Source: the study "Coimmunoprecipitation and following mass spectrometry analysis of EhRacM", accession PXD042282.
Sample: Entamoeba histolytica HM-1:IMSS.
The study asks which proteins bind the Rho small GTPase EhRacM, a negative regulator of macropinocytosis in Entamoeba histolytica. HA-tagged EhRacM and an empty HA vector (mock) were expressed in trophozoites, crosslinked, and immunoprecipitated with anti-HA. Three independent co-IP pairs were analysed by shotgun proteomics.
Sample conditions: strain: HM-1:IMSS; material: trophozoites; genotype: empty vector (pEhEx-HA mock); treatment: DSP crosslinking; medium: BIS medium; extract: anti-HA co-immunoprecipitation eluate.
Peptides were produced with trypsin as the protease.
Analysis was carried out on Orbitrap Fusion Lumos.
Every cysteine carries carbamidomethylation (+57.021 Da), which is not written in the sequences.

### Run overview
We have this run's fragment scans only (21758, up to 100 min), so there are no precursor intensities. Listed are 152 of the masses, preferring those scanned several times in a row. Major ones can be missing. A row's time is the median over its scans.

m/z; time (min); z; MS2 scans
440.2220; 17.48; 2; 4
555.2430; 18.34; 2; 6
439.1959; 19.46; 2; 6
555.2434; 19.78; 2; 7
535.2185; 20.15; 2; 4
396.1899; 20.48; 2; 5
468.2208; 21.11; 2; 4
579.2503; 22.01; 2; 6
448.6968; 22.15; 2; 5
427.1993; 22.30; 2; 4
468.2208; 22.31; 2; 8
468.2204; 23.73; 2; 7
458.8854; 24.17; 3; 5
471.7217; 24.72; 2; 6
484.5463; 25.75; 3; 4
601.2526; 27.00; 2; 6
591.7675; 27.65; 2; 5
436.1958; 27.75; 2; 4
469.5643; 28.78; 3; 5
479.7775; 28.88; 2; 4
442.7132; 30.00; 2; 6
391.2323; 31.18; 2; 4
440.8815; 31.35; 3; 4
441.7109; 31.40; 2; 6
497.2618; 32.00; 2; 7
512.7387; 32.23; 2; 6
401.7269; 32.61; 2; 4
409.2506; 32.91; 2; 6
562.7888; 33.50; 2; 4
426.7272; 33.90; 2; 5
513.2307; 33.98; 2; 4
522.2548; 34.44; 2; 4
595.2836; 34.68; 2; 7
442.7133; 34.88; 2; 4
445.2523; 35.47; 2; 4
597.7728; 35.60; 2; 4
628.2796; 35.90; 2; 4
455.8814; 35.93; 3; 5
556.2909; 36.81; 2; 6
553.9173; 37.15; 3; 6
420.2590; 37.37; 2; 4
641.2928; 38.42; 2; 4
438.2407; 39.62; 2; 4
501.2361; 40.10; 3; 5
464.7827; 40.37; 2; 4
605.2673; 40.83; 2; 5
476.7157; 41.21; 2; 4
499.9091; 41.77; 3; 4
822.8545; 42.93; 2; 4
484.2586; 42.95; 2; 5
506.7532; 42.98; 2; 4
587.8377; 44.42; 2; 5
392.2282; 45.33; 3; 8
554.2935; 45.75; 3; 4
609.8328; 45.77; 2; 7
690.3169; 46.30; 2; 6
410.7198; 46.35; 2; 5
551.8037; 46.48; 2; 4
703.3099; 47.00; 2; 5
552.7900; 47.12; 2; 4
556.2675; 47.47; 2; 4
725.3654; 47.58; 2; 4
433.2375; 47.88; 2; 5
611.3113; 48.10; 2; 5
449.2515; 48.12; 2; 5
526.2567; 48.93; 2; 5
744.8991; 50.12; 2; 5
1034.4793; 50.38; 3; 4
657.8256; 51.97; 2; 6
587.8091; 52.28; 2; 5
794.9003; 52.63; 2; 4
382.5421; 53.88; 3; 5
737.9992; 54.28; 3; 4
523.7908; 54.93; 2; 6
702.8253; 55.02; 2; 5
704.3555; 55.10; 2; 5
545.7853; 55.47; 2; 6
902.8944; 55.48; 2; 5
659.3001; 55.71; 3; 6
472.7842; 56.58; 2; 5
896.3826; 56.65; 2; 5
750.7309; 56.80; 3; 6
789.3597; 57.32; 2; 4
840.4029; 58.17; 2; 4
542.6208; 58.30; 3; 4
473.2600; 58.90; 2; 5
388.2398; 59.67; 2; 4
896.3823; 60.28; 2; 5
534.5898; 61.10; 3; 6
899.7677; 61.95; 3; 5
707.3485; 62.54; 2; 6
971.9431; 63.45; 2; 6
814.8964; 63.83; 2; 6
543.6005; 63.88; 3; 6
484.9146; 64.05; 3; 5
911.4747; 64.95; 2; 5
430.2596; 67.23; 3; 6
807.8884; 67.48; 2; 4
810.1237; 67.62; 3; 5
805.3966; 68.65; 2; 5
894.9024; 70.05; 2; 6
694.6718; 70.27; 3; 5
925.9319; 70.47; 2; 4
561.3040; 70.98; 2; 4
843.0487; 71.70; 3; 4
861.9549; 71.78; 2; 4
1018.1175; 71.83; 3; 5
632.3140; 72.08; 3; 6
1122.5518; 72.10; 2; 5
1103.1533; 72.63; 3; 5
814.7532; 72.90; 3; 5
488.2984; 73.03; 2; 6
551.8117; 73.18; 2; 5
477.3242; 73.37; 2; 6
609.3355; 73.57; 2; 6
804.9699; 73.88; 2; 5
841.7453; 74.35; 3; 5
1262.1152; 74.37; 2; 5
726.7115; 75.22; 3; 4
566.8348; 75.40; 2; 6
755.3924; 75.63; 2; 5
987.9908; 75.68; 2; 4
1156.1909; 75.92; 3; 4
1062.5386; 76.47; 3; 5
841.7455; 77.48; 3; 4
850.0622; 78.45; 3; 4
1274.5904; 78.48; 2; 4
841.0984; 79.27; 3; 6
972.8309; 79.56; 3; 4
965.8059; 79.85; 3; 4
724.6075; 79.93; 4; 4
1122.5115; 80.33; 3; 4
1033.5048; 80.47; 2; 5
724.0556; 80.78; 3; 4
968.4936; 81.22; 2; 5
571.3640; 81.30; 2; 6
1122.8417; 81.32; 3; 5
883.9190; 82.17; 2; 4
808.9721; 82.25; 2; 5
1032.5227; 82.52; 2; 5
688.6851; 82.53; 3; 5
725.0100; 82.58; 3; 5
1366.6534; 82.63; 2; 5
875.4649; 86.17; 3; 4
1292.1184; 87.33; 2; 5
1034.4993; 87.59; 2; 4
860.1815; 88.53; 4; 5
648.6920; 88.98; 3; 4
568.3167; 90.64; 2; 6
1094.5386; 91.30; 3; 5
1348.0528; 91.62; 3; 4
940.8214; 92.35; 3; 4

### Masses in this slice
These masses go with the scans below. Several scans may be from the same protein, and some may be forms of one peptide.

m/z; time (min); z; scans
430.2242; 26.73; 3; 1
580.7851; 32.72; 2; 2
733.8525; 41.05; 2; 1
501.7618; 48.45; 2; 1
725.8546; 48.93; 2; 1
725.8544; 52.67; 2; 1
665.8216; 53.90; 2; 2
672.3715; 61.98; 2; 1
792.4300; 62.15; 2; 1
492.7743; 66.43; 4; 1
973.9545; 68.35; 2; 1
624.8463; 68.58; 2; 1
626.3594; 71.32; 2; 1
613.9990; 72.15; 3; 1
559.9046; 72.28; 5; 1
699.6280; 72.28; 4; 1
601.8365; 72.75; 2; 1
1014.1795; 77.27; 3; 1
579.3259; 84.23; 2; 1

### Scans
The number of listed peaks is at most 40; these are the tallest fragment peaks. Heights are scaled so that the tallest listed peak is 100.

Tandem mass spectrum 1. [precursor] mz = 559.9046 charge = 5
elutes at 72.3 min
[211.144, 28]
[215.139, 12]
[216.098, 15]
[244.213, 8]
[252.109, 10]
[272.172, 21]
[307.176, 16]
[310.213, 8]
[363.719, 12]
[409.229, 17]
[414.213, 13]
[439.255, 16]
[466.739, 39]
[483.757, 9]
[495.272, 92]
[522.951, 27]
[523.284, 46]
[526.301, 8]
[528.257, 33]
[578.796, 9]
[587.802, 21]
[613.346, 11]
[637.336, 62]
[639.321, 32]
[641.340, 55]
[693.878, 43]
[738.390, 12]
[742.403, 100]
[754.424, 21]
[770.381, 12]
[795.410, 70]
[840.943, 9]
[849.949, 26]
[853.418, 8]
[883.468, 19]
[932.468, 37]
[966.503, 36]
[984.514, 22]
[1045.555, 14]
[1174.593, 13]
Likeliest peptide: IYHNILETIGGTPLVELHGVTEHPR
How sure: 99%
Also possible: none
Fragment ions: internal-PL 211.144 | internal-TI 215.139 | internal-GGT 216.098 | internal-HN 252.109 | y2 272.172 | internal-PLV 310.213 | y3 409.229 | b3 414.213 | internal-PLVE 439.255 | y8++ 466.739 | b8-H2O++ 483.757 | y13+++ 495.272 | y9++ 523.284 | b4 528.257 | y10-H2O++ 578.796 | y10++ 587.802 | a5 613.346 | y11++ 637.336 | y5 639.321 | b5 641.340 | y12++ 693.878 | y6 738.390 | y13++ 742.403 | b6 754.424 | y7 795.410 | y16-H2O++ 840.943 | y16++ 849.949 | b7 883.468 | y8 932.468 | b8-H2O 966.503 | b8 984.514 | y9 1045.555 | y10 1174.593

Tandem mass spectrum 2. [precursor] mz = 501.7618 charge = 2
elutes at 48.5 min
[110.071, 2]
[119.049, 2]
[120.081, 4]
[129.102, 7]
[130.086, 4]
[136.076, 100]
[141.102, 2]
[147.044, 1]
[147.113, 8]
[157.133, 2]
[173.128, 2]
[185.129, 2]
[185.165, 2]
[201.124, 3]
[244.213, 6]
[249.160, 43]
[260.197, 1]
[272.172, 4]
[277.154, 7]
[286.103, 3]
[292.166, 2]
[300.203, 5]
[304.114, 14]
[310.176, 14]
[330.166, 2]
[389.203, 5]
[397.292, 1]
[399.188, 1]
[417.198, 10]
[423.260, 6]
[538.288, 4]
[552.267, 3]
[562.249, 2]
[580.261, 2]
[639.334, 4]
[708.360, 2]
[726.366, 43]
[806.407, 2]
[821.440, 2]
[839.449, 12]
Likeliest peptide: YLSTDLYK
How sure: 99%
Also possible: none
Fragment ions: y1-H2O 129.102 | y1-NH3 130.086 | immonium Y 136.076 | y1 147.113 | internal-LS-CO 173.128 | internal-LS 201.124 | a2 249.160 | b2 277.154 | internal-STD-H2O 286.103 | y2-H2O 292.166 | internal-STD 304.114 | y2 310.176 | internal-TDL 330.166 | internal-LSTD 417.198 | y3 423.260 | y4 538.288 | a5 552.267 | b5-H2O 562.249 | b5 580.261 | y5 639.334 | y6-H2O 708.360 | y6 726.366 | y7-H2O 821.440 | y7 839.449

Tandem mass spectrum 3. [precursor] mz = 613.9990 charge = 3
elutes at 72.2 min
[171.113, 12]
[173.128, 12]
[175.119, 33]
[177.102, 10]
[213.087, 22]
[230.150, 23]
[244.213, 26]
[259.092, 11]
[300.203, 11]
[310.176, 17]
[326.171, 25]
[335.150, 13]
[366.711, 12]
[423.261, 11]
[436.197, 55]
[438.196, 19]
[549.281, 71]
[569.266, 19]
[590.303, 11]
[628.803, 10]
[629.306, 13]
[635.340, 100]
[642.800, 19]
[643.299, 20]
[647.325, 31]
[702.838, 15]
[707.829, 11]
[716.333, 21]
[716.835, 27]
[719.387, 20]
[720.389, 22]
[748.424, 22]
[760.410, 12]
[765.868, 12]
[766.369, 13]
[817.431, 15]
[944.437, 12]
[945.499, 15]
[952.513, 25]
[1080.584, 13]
Likeliest peptide: GPHGIQGIGAGFIPDIYK
How sure: 99%
Also possible: none
Fragment ions: y2 310.176 | internal-IPD 326.171 | y3 423.261 | b6 590.303 | y5 635.340 | b7 647.325 | y6 748.424 | b8 760.410 | b9 817.431 | y8 952.513

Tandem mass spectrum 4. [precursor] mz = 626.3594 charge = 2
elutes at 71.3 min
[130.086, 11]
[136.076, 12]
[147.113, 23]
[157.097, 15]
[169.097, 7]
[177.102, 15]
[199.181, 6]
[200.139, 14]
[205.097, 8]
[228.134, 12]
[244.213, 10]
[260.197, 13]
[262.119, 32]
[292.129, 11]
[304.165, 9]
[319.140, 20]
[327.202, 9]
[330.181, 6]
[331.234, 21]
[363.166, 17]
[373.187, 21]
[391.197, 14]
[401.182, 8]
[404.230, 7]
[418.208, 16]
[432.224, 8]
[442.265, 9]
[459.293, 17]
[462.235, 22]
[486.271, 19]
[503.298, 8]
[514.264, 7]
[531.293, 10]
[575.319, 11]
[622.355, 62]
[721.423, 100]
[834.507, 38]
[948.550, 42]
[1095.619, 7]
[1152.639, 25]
Likeliest peptide: VGFNIVYQAIK
How sure: 99%
Also possible: none
Fragment ions: y1-NH3 130.086 | immonium Y 136.076 | y1 147.113 | b2 157.097 | internal-GF-CO 177.102 | internal-NI-CO 200.139 | internal-GF 205.097 | internal-NI 228.134 | y2 260.197 | internal-FN 262.119 | internal-YQ 292.129 | b3 304.165 | internal-GFN 319.140 | internal-NIV 327.202 | y3 331.234 | internal-YQA 363.166 | internal-VYQ 391.197 | b4-NH3 401.182 | b4 418.208 | internal-GFNI 432.224 | y4-NH3 442.265 | y4 459.293 | internal-VYQA 462.235 | a5 503.298 | b5-NH3 514.264 | b5 531.293 | y5 622.355 | y6 721.423 | y7 834.507 | y8 948.550 | y9 1095.619 | y10 1152.639

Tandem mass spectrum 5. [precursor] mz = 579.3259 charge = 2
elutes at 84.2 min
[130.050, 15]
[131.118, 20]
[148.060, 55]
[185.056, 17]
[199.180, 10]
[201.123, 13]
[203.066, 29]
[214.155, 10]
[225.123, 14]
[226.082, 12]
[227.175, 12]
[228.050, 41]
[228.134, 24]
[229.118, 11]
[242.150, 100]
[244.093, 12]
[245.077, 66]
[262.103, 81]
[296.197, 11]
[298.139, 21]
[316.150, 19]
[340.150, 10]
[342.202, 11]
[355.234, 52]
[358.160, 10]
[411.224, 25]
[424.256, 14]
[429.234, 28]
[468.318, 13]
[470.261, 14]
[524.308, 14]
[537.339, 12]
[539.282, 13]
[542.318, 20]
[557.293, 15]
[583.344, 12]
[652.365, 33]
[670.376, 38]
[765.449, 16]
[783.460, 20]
Likeliest peptide: IQILDSLLNE
How sure: 99%
Also possible: none
Fragment ions: y1-H2O 130.050 | y1 148.060 | internal-DS-H2O 185.056 | internal-IL-CO 199.180 | internal-SL 201.123 | internal-DS 203.066 | a2 214.155 | b2-NH3 225.123 | internal-IL 227.175 | internal-LN 228.134 | internal-LD 229.118 | b2 242.150 | y2-H2O 244.093 | y2-NH3 245.077 | y2 262.103 | internal-LDS-H2O 298.139 | internal-LDS 316.150 | internal-ILD 342.202 | b3 355.234 | y3-NH3 358.160 | internal-ILDS 429.234 | b4 468.318 | y4-H2O 470.261 | y5-H2O 557.293 | b5 583.344 | b6-H2O 652.365 | b6 670.376 | b7-H2O 765.449 | b7 783.460

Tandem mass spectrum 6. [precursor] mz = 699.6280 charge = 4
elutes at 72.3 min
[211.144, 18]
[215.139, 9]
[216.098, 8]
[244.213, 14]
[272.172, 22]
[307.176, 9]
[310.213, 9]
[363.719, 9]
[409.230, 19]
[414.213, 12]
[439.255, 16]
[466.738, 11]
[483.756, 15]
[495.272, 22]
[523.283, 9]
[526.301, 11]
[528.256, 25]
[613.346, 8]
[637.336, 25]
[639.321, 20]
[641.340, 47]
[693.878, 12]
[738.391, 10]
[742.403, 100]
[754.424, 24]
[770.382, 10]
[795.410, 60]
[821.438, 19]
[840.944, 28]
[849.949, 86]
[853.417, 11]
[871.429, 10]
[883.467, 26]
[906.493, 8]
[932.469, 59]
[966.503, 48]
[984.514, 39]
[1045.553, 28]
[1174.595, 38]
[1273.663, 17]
Same neutral mass as scan 1, in a different charge state and at about the same time. The peaks in common include that scan's y9, y9++, y10, y11++, y12++, y13++, y13+++ and y16++.
Likeliest peptide: IYHNILETIGGTPLVELHGVTEHPR
How sure: 99%
Also possible: none
Fragment ions: internal-PL 211.144 | internal-TI 215.139 | internal-GGT 216.098 | y2 272.172 | internal-PLV 310.213 | y3 409.230 | b3 414.213 | internal-PLVE 439.255 | y8++ 466.738 | b8-H2O++ 483.756 | y13+++ 495.272 | y9++ 523.283 | b4 528.256 | a5 613.346 | y11++ 637.336 | y5 639.321 | b5 641.340 | y12++ 693.878 | y6 738.391 | y13++ 742.403 | b6 754.424 | y7 795.410 | y15++ 821.438 | y16-H2O++ 840.944 | y16++ 849.949 | b7 883.467 | y17++ 906.493 | y8 932.469 | b8-H2O 966.503 | b8 984.514 | y9 1045.553 | y10 1174.595 | y11 1273.663

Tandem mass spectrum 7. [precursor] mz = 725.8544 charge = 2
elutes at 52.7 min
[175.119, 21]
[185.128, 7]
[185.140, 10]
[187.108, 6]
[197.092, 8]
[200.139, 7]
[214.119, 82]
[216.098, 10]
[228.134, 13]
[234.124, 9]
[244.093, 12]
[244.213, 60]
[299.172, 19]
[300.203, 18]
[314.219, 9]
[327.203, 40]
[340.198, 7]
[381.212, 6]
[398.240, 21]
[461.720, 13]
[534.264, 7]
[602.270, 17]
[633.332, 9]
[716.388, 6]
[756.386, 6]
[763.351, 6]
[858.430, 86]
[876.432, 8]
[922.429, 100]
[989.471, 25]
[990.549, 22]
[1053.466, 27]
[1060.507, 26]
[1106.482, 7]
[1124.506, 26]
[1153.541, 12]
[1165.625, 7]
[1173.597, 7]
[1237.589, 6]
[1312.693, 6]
Likeliest peptide: VNIAMPSTM[+15.9949]SVER
How sure: 90%
Also possible: none
Fragment ions: y1 175.119 | internal-IA 185.128 | internal-SV 187.108 | b2-NH3 197.092 | internal-NI-CO 200.139 | b2 214.119 | internal-NI 228.134 | internal-NIA 299.172 | b3 327.203 | b4-NH3 381.212 | b4 398.240 | y8++ 461.720 | y8-CH4SO 858.430 | y8 922.429 | y9-CH4SO 989.471 | y9 1053.466 | y10-CH4SO 1060.507 | y10 1124.506 | y11-CH4SO 1173.597 | y11 1237.589

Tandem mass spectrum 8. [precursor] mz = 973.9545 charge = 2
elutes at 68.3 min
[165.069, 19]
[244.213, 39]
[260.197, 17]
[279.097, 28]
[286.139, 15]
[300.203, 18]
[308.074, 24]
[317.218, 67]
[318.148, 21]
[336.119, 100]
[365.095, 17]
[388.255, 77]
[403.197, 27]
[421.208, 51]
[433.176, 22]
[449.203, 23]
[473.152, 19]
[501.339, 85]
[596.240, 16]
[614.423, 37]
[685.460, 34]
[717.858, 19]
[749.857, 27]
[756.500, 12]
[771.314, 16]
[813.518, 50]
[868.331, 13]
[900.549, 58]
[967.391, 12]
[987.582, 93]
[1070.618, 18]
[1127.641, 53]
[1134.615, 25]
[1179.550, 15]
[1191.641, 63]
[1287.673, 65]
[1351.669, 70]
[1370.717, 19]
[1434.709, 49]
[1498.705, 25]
Likeliest peptide: YDGIM[+15.9949]CGM[+15.9949]SSGAAILAGLK
How sure: 99%
Also possible: none
Fragment ions: y2 260.197 | b2 279.097 | internal-DGI 286.139 | internal-M[+15.9949]C 308.074 | y3 317.218 | internal-GIM[+15.9949] 318.148 | b3 336.119 | internal-M[+15.9949]CG 365.095 | y4 388.255 | a4 421.208 | internal-DGIM[+15.9949] 433.176 | b4 449.203 | y5 501.339 | b5 596.240 | y6 614.423 | y7 685.460 | y15-CH4SO++ 717.858 | y15++ 749.857 | y8 756.500 | y9 813.518 | y10 900.549 | y11 987.582 | y12-CH4SO 1070.618 | y13-CH4SO 1127.641 | y12 1134.615 | y13 1191.641 | y14-CH4SO 1287.673 | y14 1351.669 | y15-CH4SO 1434.709 | y15 1498.705

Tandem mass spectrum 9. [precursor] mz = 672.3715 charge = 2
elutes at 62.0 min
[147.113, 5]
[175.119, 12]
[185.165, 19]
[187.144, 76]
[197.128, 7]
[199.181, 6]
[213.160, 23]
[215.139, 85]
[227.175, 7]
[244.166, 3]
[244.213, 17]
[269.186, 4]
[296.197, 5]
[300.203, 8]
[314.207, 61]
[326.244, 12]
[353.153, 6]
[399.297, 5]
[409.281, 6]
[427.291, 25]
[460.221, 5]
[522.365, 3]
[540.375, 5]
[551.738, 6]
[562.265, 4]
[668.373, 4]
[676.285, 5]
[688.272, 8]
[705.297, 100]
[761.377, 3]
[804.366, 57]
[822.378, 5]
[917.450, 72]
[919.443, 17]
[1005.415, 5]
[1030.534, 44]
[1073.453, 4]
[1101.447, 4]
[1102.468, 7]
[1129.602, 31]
Likeliest peptide: TIVIIVPSCGER
How sure: 99%
Also possible: none
Fragment ions: y1 175.119 | internal-IV-CO 185.165 | a2 187.144 | b2-H2O 197.128 | internal-II-CO 199.181 | internal-IV 213.160 | b2 215.139 | internal-II 227.175 | b3-H2O 296.197 | b3 314.207 | internal-IVI 326.244 | y6++ 353.153 | a4 399.297 | b4-H2O 409.281 | b4 427.291 | b5-H2O 522.365 | b5 540.375 | y6-NH3 688.272 | y6 705.297 | y7 804.366 | y8 917.450 | y9 1030.534 | y10 1129.602

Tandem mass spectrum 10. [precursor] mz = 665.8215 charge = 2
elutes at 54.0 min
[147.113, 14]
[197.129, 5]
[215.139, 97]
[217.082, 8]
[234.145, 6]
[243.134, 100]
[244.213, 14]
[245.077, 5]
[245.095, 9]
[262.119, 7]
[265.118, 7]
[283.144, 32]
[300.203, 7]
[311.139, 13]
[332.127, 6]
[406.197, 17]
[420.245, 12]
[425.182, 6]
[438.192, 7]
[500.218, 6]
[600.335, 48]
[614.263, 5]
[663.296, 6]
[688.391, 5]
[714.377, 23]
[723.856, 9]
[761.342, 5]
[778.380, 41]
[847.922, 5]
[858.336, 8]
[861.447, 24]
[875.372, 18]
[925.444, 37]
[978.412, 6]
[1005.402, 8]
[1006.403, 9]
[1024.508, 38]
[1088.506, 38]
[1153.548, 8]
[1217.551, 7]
Likeliest peptide: LEYFNPM[+15.9949]SSVK
How sure: 99%
Also possible: none
Fragment ions: y1 147.113 | a2 215.139 | b2 243.134 | internal-PM[+15.9949] 245.095 | internal-FN 262.119 | internal-YF-CO 283.144 | internal-YF 311.139 | internal-PM[+15.9949]S 332.127 | b3 406.197 | y4 420.245 | internal-YFN 425.182 | y6-CH4SO 600.335 | y7-CH4SO 714.377 | y7-NH3 761.342 | y7 778.380 | y8-CH4SO 861.447 | y8 925.444 | y9-CH4SO 1024.508 | y9 1088.506 | y10-CH4SO 1153.548 | y10 1217.551
Probably mixed in: DEFGTHNGFIPDENGESK, 3+, precursor 664.96. Ions: y2 234.145 | b2 245.077 | y6 663.296 | b8 858.336 | y8 875.372 | b9 1005.402

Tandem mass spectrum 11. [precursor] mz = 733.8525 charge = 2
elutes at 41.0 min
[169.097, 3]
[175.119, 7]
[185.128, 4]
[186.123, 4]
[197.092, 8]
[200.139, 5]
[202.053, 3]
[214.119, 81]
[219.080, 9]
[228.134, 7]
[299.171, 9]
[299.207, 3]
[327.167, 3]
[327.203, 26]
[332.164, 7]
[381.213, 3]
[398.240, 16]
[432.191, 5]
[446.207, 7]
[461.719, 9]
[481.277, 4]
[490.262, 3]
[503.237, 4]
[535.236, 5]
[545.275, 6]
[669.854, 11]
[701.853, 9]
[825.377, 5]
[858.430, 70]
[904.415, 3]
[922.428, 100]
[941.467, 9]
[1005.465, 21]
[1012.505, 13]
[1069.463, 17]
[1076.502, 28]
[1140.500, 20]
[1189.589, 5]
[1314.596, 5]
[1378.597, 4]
Against scan 7, the neutral mass is about 16.00 Da heavier. The peaks in common include scan 7's b2, b3, b4, y1, y8 and y8++. Shifted by that mass: that scan's y9 to 1069.463, y10 to 1140.500.
Likeliest peptide: VNIAM[+15.9949]PSTM[+15.9949]SVER
How sure: 99%
Also possible: none
Fragment ions: y1 175.119 | internal-IA 185.128 | a2 186.123 | b2-NH3 197.092 | internal-NI-CO 200.139 | b2 214.119 | internal-AM[+15.9949] 219.080 | internal-NI 228.134 | internal-NIA 299.171 | a3 299.207 | b3 327.203 | internal-IAM[+15.9949] 332.164 | b4-NH3 381.213 | b4 398.240 | internal-NIAM[+15.9949] 446.207 | y8++ 461.719 | b5-CH4SO 481.277 | y4 490.262 | y9-CH4SO++ 503.237 | y9++ 535.236 | b5 545.275 | precursor-CH4SO++ 701.853 | y7 825.377 | y8-CH4SO 858.430 | y8-H2O 904.415 | y8 922.428 | y9-CH4SO 1005.465 | y9 1069.463 | y10-CH4SO 1076.502 | y10 1140.500 | y11-CH4SO 1189.589

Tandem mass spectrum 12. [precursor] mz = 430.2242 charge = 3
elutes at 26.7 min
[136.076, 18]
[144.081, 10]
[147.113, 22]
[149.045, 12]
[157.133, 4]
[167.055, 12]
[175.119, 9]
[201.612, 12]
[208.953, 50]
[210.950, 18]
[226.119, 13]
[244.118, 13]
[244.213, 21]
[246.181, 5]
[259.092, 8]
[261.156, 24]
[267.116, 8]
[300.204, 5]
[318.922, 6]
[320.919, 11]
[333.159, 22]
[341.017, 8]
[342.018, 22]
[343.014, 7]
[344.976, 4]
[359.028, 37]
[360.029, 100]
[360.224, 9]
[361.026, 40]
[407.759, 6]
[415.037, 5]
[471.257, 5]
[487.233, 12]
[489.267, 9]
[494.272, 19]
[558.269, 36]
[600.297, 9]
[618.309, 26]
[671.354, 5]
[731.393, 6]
Likeliest peptide: KGM[+15.9949]PGAIEEVNK
How sure: 99%
Also possible: none
Fragment ions: y1 147.113 | internal-PGA 226.119 | b5++ 244.118 | y2 261.156 | b3 333.159 | y3 360.224 | y4-H2O 471.257 | b5 487.233 | y4 489.267 | b6-CH4SO 494.272 | b6 558.269 | y5-H2O 600.297 | y5 618.309 | b7 671.354 | y6 731.393

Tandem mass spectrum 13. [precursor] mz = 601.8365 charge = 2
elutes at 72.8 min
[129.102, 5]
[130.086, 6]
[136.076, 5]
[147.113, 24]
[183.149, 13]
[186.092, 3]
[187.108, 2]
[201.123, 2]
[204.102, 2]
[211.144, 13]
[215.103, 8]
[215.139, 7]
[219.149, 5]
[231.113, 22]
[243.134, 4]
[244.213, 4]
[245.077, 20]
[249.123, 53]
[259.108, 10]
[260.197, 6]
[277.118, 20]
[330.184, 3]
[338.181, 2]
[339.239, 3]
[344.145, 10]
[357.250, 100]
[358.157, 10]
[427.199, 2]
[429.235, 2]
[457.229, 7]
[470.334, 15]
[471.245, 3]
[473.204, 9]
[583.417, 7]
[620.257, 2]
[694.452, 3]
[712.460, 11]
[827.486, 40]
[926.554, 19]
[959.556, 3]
Likeliest peptide: EFVDEIIPIK
How sure: 99%
Also possible: none
Fragment ions: y1-H2O 129.102 | y1-NH3 130.086 | y1 147.113 | internal-IP-CO 183.149 | internal-VD-CO 187.108 | internal-IP 211.144 | internal-VD 215.103 | internal-EI-CO 215.139 | internal-EI 243.134 | internal-DE 245.077 | a2 249.123 | b2-H2O 259.108 | y2 260.197 | b2 277.118 | y3-H2O 339.239 | internal-VDE 344.145 | y3 357.250 | internal-VDEI 457.229 | y4 470.334 | internal-DEII 471.245 | b4-H2O 473.204 | y5 583.417 | b5 620.257 | y6-H2O 694.452 | y6 712.460 | y7 827.486 | y8 926.554

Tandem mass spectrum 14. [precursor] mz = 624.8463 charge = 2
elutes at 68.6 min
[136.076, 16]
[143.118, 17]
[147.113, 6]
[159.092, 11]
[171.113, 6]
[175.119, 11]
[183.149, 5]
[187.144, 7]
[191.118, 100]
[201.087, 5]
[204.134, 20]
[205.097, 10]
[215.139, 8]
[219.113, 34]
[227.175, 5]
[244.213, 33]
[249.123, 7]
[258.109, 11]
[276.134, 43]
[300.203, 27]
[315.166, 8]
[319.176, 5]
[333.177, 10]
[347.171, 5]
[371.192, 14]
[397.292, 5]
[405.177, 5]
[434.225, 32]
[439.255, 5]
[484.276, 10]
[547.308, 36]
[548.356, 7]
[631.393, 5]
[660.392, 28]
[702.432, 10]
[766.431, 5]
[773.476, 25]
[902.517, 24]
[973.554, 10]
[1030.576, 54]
Likeliest peptide: AFGAELILTEGK
How sure: 99%
Also possible: none
Fragment ions: y1 147.113 | internal-LT-CO 187.144 | a2 191.118 | internal-AE 201.087 | y2 204.134 | internal-FG 205.097 | internal-LT 215.139 | b2 219.113 | internal-LI 227.175 | internal-GAE 258.109 | b3 276.134 | y3-H2O 315.166 | a4 319.176 | y3 333.177 | b4 347.171 | internal-GAEL 371.192 | internal-FGAE 405.177 | y4 434.225 | y5 547.308 | y6 660.392 | y7 773.476 | y8 902.517 | y9 973.554 | y10 1030.576

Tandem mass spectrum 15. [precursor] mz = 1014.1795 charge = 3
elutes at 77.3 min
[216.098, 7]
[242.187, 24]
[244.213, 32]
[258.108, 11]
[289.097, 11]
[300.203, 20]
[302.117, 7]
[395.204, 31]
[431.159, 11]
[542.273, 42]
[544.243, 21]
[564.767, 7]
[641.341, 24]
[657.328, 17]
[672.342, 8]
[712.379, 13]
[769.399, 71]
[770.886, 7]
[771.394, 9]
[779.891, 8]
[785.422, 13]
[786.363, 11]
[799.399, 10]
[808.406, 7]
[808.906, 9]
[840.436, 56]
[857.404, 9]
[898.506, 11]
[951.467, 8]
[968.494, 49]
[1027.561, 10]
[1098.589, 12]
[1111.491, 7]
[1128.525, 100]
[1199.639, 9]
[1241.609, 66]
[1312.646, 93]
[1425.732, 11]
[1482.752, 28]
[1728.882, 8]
Likeliest peptide: LKPGM[+15.9949]EIIEATSGNTGIALCQAGAVFGYR
How sure: 99%
Also possible: none
Fragment ions: internal-NT 216.098 | b2 242.187 | internal-CQ 289.097 | internal-PGM[+15.9949] 302.117 | y3 395.204 | internal-PGM[+15.9949]E 431.159 | y4 542.273 | internal-PGM[+15.9949]EI 544.243 | y10++ 564.767 | y5 641.341 | internal-PGM[+15.9949]EII 657.328 | b6 672.342 | y6 712.379 | y7 769.399 | b15-H2O++ 770.886 | b15-H2O++ iso1 771.394 | b15++ 779.891 | b7 785.422 | b16-H2O++ 799.399 | b16++ 808.406 | b16++ iso1 808.906 | y8 840.436 | b8 898.506 | y9-NH3 951.467 | y9 968.494 | b10 1098.589 | y10-NH3 1111.491 | y10 1128.525 | b11 1199.639 | y11 1241.609 | y12 1312.646 | y13 1425.732 | y14 1482.752 | b17 1728.882

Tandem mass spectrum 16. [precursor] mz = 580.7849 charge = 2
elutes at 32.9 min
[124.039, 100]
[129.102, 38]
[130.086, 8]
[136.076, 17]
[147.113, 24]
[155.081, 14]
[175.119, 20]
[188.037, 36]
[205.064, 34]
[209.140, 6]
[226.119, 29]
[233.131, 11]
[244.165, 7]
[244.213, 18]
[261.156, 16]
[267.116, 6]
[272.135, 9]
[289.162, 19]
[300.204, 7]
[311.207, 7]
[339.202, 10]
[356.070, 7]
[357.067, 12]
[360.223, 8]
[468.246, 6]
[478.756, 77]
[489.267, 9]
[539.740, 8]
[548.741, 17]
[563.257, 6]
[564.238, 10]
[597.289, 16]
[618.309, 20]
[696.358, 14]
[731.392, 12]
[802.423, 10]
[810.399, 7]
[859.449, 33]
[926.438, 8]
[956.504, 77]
Relative to scan 12, the neutral mass is about 128.10 Da lighter. Recurring here: that scan's y1, y2, y3, y4, y5 and y6. Shifted by that mass: that scan's b3 to 205.064 (b2 here).
Likeliest peptide: GM[+15.9949]PGAIEEVNK
How sure: 99%
Also possible: none
Fragment ions: y1-H2O 129.102 | y1-NH3 130.086 | y1 147.113 | internal-PG 155.081 | b2 205.064 | internal-PGA 226.119 | y2 261.156 | internal-PGAI 339.202 | y3 360.223 | internal-PGAIE 468.246 | y9++ 478.756 | y4 489.267 | internal-PGAIEE 597.289 | y5 618.309 | y6 731.392 | y7 802.423 | y8 859.449 | y9 956.504

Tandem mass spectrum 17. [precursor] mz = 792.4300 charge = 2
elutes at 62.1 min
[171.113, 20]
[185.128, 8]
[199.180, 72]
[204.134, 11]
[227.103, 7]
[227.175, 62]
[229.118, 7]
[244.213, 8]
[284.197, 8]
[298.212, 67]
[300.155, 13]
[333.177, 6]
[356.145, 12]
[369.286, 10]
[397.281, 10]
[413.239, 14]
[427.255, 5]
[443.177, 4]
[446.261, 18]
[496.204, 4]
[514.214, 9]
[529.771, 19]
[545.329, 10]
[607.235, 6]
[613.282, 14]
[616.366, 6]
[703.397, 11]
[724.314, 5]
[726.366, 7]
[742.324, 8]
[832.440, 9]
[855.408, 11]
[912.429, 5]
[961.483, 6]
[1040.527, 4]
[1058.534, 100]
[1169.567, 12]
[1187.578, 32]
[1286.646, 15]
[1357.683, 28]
Likeliest peptide: IIAVEPEESAVLEGK
How sure: 99%
Also possible: none
Fragment ions: internal-AV 171.113 | internal-IA 185.128 | a2 199.180 | y2 204.134 | internal-EP 227.103 | b2 227.175 | internal-VE 229.118 | internal-IAV 284.197 | b3 298.212 | internal-AVE 300.155 | y3 333.177 | internal-EPE 356.145 | a4 369.286 | b4 397.281 | internal-IAVE 413.239 | internal-PEES 443.177 | y4 446.261 | internal-PEESA 514.214 | y10++ 529.771 | y5 545.329 | internal-PEESAV 613.282 | y6 616.366 | y7 703.397 | y8 832.440 | y9 961.483 | y10-H2O 1040.527 | y10 1058.534 | y11-H2O 1169.567 | y11 1187.578 | y12 1286.646 | y13 1357.683

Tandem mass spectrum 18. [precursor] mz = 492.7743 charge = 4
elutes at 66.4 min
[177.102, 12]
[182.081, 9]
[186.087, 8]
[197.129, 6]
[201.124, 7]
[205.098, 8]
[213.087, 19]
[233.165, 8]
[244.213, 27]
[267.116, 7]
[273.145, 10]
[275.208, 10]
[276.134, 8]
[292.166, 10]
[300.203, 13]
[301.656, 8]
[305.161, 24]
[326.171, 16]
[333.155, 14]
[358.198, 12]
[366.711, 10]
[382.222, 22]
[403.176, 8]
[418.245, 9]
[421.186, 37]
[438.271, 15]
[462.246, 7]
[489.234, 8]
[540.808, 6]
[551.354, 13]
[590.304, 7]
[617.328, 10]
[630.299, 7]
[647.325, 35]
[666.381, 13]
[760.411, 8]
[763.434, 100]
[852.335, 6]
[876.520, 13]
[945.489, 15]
Compared with scan 3, this peptide measures about 128.09 Da heavier. Shared peaks include scan 3's b6, b7 and b8. Shifted by that mass: that scan's y2 to 438.271 (y3 here), y3 to 551.354 (y4 here), y5 to 763.434 (y6 here), y6 to 876.520 (y7 here).
Likeliest peptide: GPHGIQGIGAGFIPDIYKK
How sure: 99%
Also possible: none
Fragment ions: internal-GF-CO 177.102 | internal-QG 186.087 | internal-GF 205.098 | internal-PD 213.087 | y2 275.208 | internal-AGF 276.134 | internal-YK 292.166 | internal-IPD 326.171 | internal-GAGF 333.155 | y6++ 382.222 | y3 438.271 | b5 462.246 | internal-PDIY 489.234 | y9++ 540.808 | y4 551.354 | b6 590.304 | internal-PDIYK 617.328 | b7-NH3 630.299 | b7 647.325 | y5 666.381 | b8 760.411 | y6 763.434 | y7 876.520 | b11 945.489

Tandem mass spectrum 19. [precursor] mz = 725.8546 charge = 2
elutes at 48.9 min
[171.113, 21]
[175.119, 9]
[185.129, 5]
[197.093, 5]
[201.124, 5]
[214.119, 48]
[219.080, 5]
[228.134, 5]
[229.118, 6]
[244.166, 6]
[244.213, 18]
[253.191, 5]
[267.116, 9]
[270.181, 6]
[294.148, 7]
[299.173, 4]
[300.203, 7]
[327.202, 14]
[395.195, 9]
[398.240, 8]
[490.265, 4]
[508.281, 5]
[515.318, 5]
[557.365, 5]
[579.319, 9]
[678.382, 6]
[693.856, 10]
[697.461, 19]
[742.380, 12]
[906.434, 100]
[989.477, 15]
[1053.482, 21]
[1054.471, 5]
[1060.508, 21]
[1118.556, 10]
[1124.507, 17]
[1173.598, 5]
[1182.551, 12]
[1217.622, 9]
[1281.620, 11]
Same precursor as scan 7, but 4 min earlier. A modification may sit on another residue here, which would move the fragments between the two sites. Shared peaks include that scan's b2, b3, b4, y1 and y10.
Likeliest peptide: VNIAM[+15.9949]PSTMSVER
How sure: 99%
Also possible: none
Fragment ions: y1 175.119 | internal-IA 185.129 | b2-NH3 197.093 | internal-VE-CO 201.124 | b2 214.119 | internal-AM[+15.9949] 219.080 | internal-NI 228.134 | internal-VE 229.118 | internal-NIA 299.173 | b3 327.202 | b4 398.240 | y4 490.265 | precursor-CH4SO++ 693.856 | y8 906.434 | y9-CH4SO 989.477 | y10-CH4SO 1060.508 | y10 1124.507 | y11-CH4SO 1173.598

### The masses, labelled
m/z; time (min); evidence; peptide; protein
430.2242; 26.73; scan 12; KGM[+15.9949]PGAIEEVNK; Cysteine synthase A, putative (A0A8U0WQ22)
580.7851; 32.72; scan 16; GM[+15.9949]PGAIEEVNK; Cysteine synthase A, putative (A0A8U0WQ22)
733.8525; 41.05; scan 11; VNIAM[+15.9949]PSTM[+15.9949]SVER; Cysteine synthase A, putative (A0A8U0WQ22)
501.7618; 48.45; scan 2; YLSTDLYK; Cysteine synthase A, putative (A0A8U0WQ22)
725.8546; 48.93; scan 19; VNIAM[+15.9949]PSTMSVER; Cysteine synthase A, putative (A0A8U0WQ22)
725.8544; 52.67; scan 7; VNIAMPSTM[+15.9949]SVER; Cysteine synthase A, putative (A0A8U0WQ22)
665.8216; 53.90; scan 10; LEYFNPM[+15.9949]SSVK; Cysteine synthase A, putative (A0A8U0WQ22)
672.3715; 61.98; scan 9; TIVIIVPSCGER; Cysteine synthase A, putative (A0A8U0WQ22)
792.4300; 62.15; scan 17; IIAVEPEESAVLEGK; Cysteine synthase A, putative (A0A8U0WQ22)
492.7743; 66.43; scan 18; GPHGIQGIGAGFIPDIYKK; Cysteine synthase A, putative (A0A8U0WQ22)
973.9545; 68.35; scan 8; YDGIM[+15.9949]CGM[+15.9949]SSGAAILAGLK; Cysteine synthase A, putative (A0A8U0WQ22)
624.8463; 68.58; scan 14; AFGAELILTEGK; Cysteine synthase A, putative (A0A8U0WQ22)
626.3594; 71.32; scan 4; VGFNIVYQAIK; Cysteine synthase A, putative (A0A8U0WQ22)
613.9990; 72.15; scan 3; GPHGIQGIGAGFIPDIYK; Cysteine synthase A, putative (A0A8U0WQ22)
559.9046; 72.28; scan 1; IYHNILETIGGTPLVELHGVTEHPR; Cysteine synthase A, putative (A0A8U0WQ22)
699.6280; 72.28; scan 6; IYHNILETIGGTPLVELHGVTEHPR; Cysteine synthase A, putative (A0A8U0WQ22)
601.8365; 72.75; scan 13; EFVDEIIPIK; Cysteine synthase A, putative (A0A8U0WQ22)
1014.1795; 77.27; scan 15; LKPGM[+15.9949]EIIEATSGNTGIALCQAGAVFGYR; Cysteine synthase A, putative (A0A8U0WQ22)
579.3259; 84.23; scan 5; IQILDSLLNE; Cysteine synthase A, putative (A0A8U0WQ22)

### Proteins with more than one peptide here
- Scans 1, 2, 3, 4, 5, 6, 7, 8, 9, 10, 11, 12, 13, 14, 15, 16, 17, 18 and 19: 16 peptides of Cysteine synthase A, putative (EHI_160930, A0A8U0WQ22). These scans cover residues 13-37, 48-58, 61-71, 75-116, 122-145, 213-227, 230-258, 272-290, 301-320 and 328-337 of its 337 residues.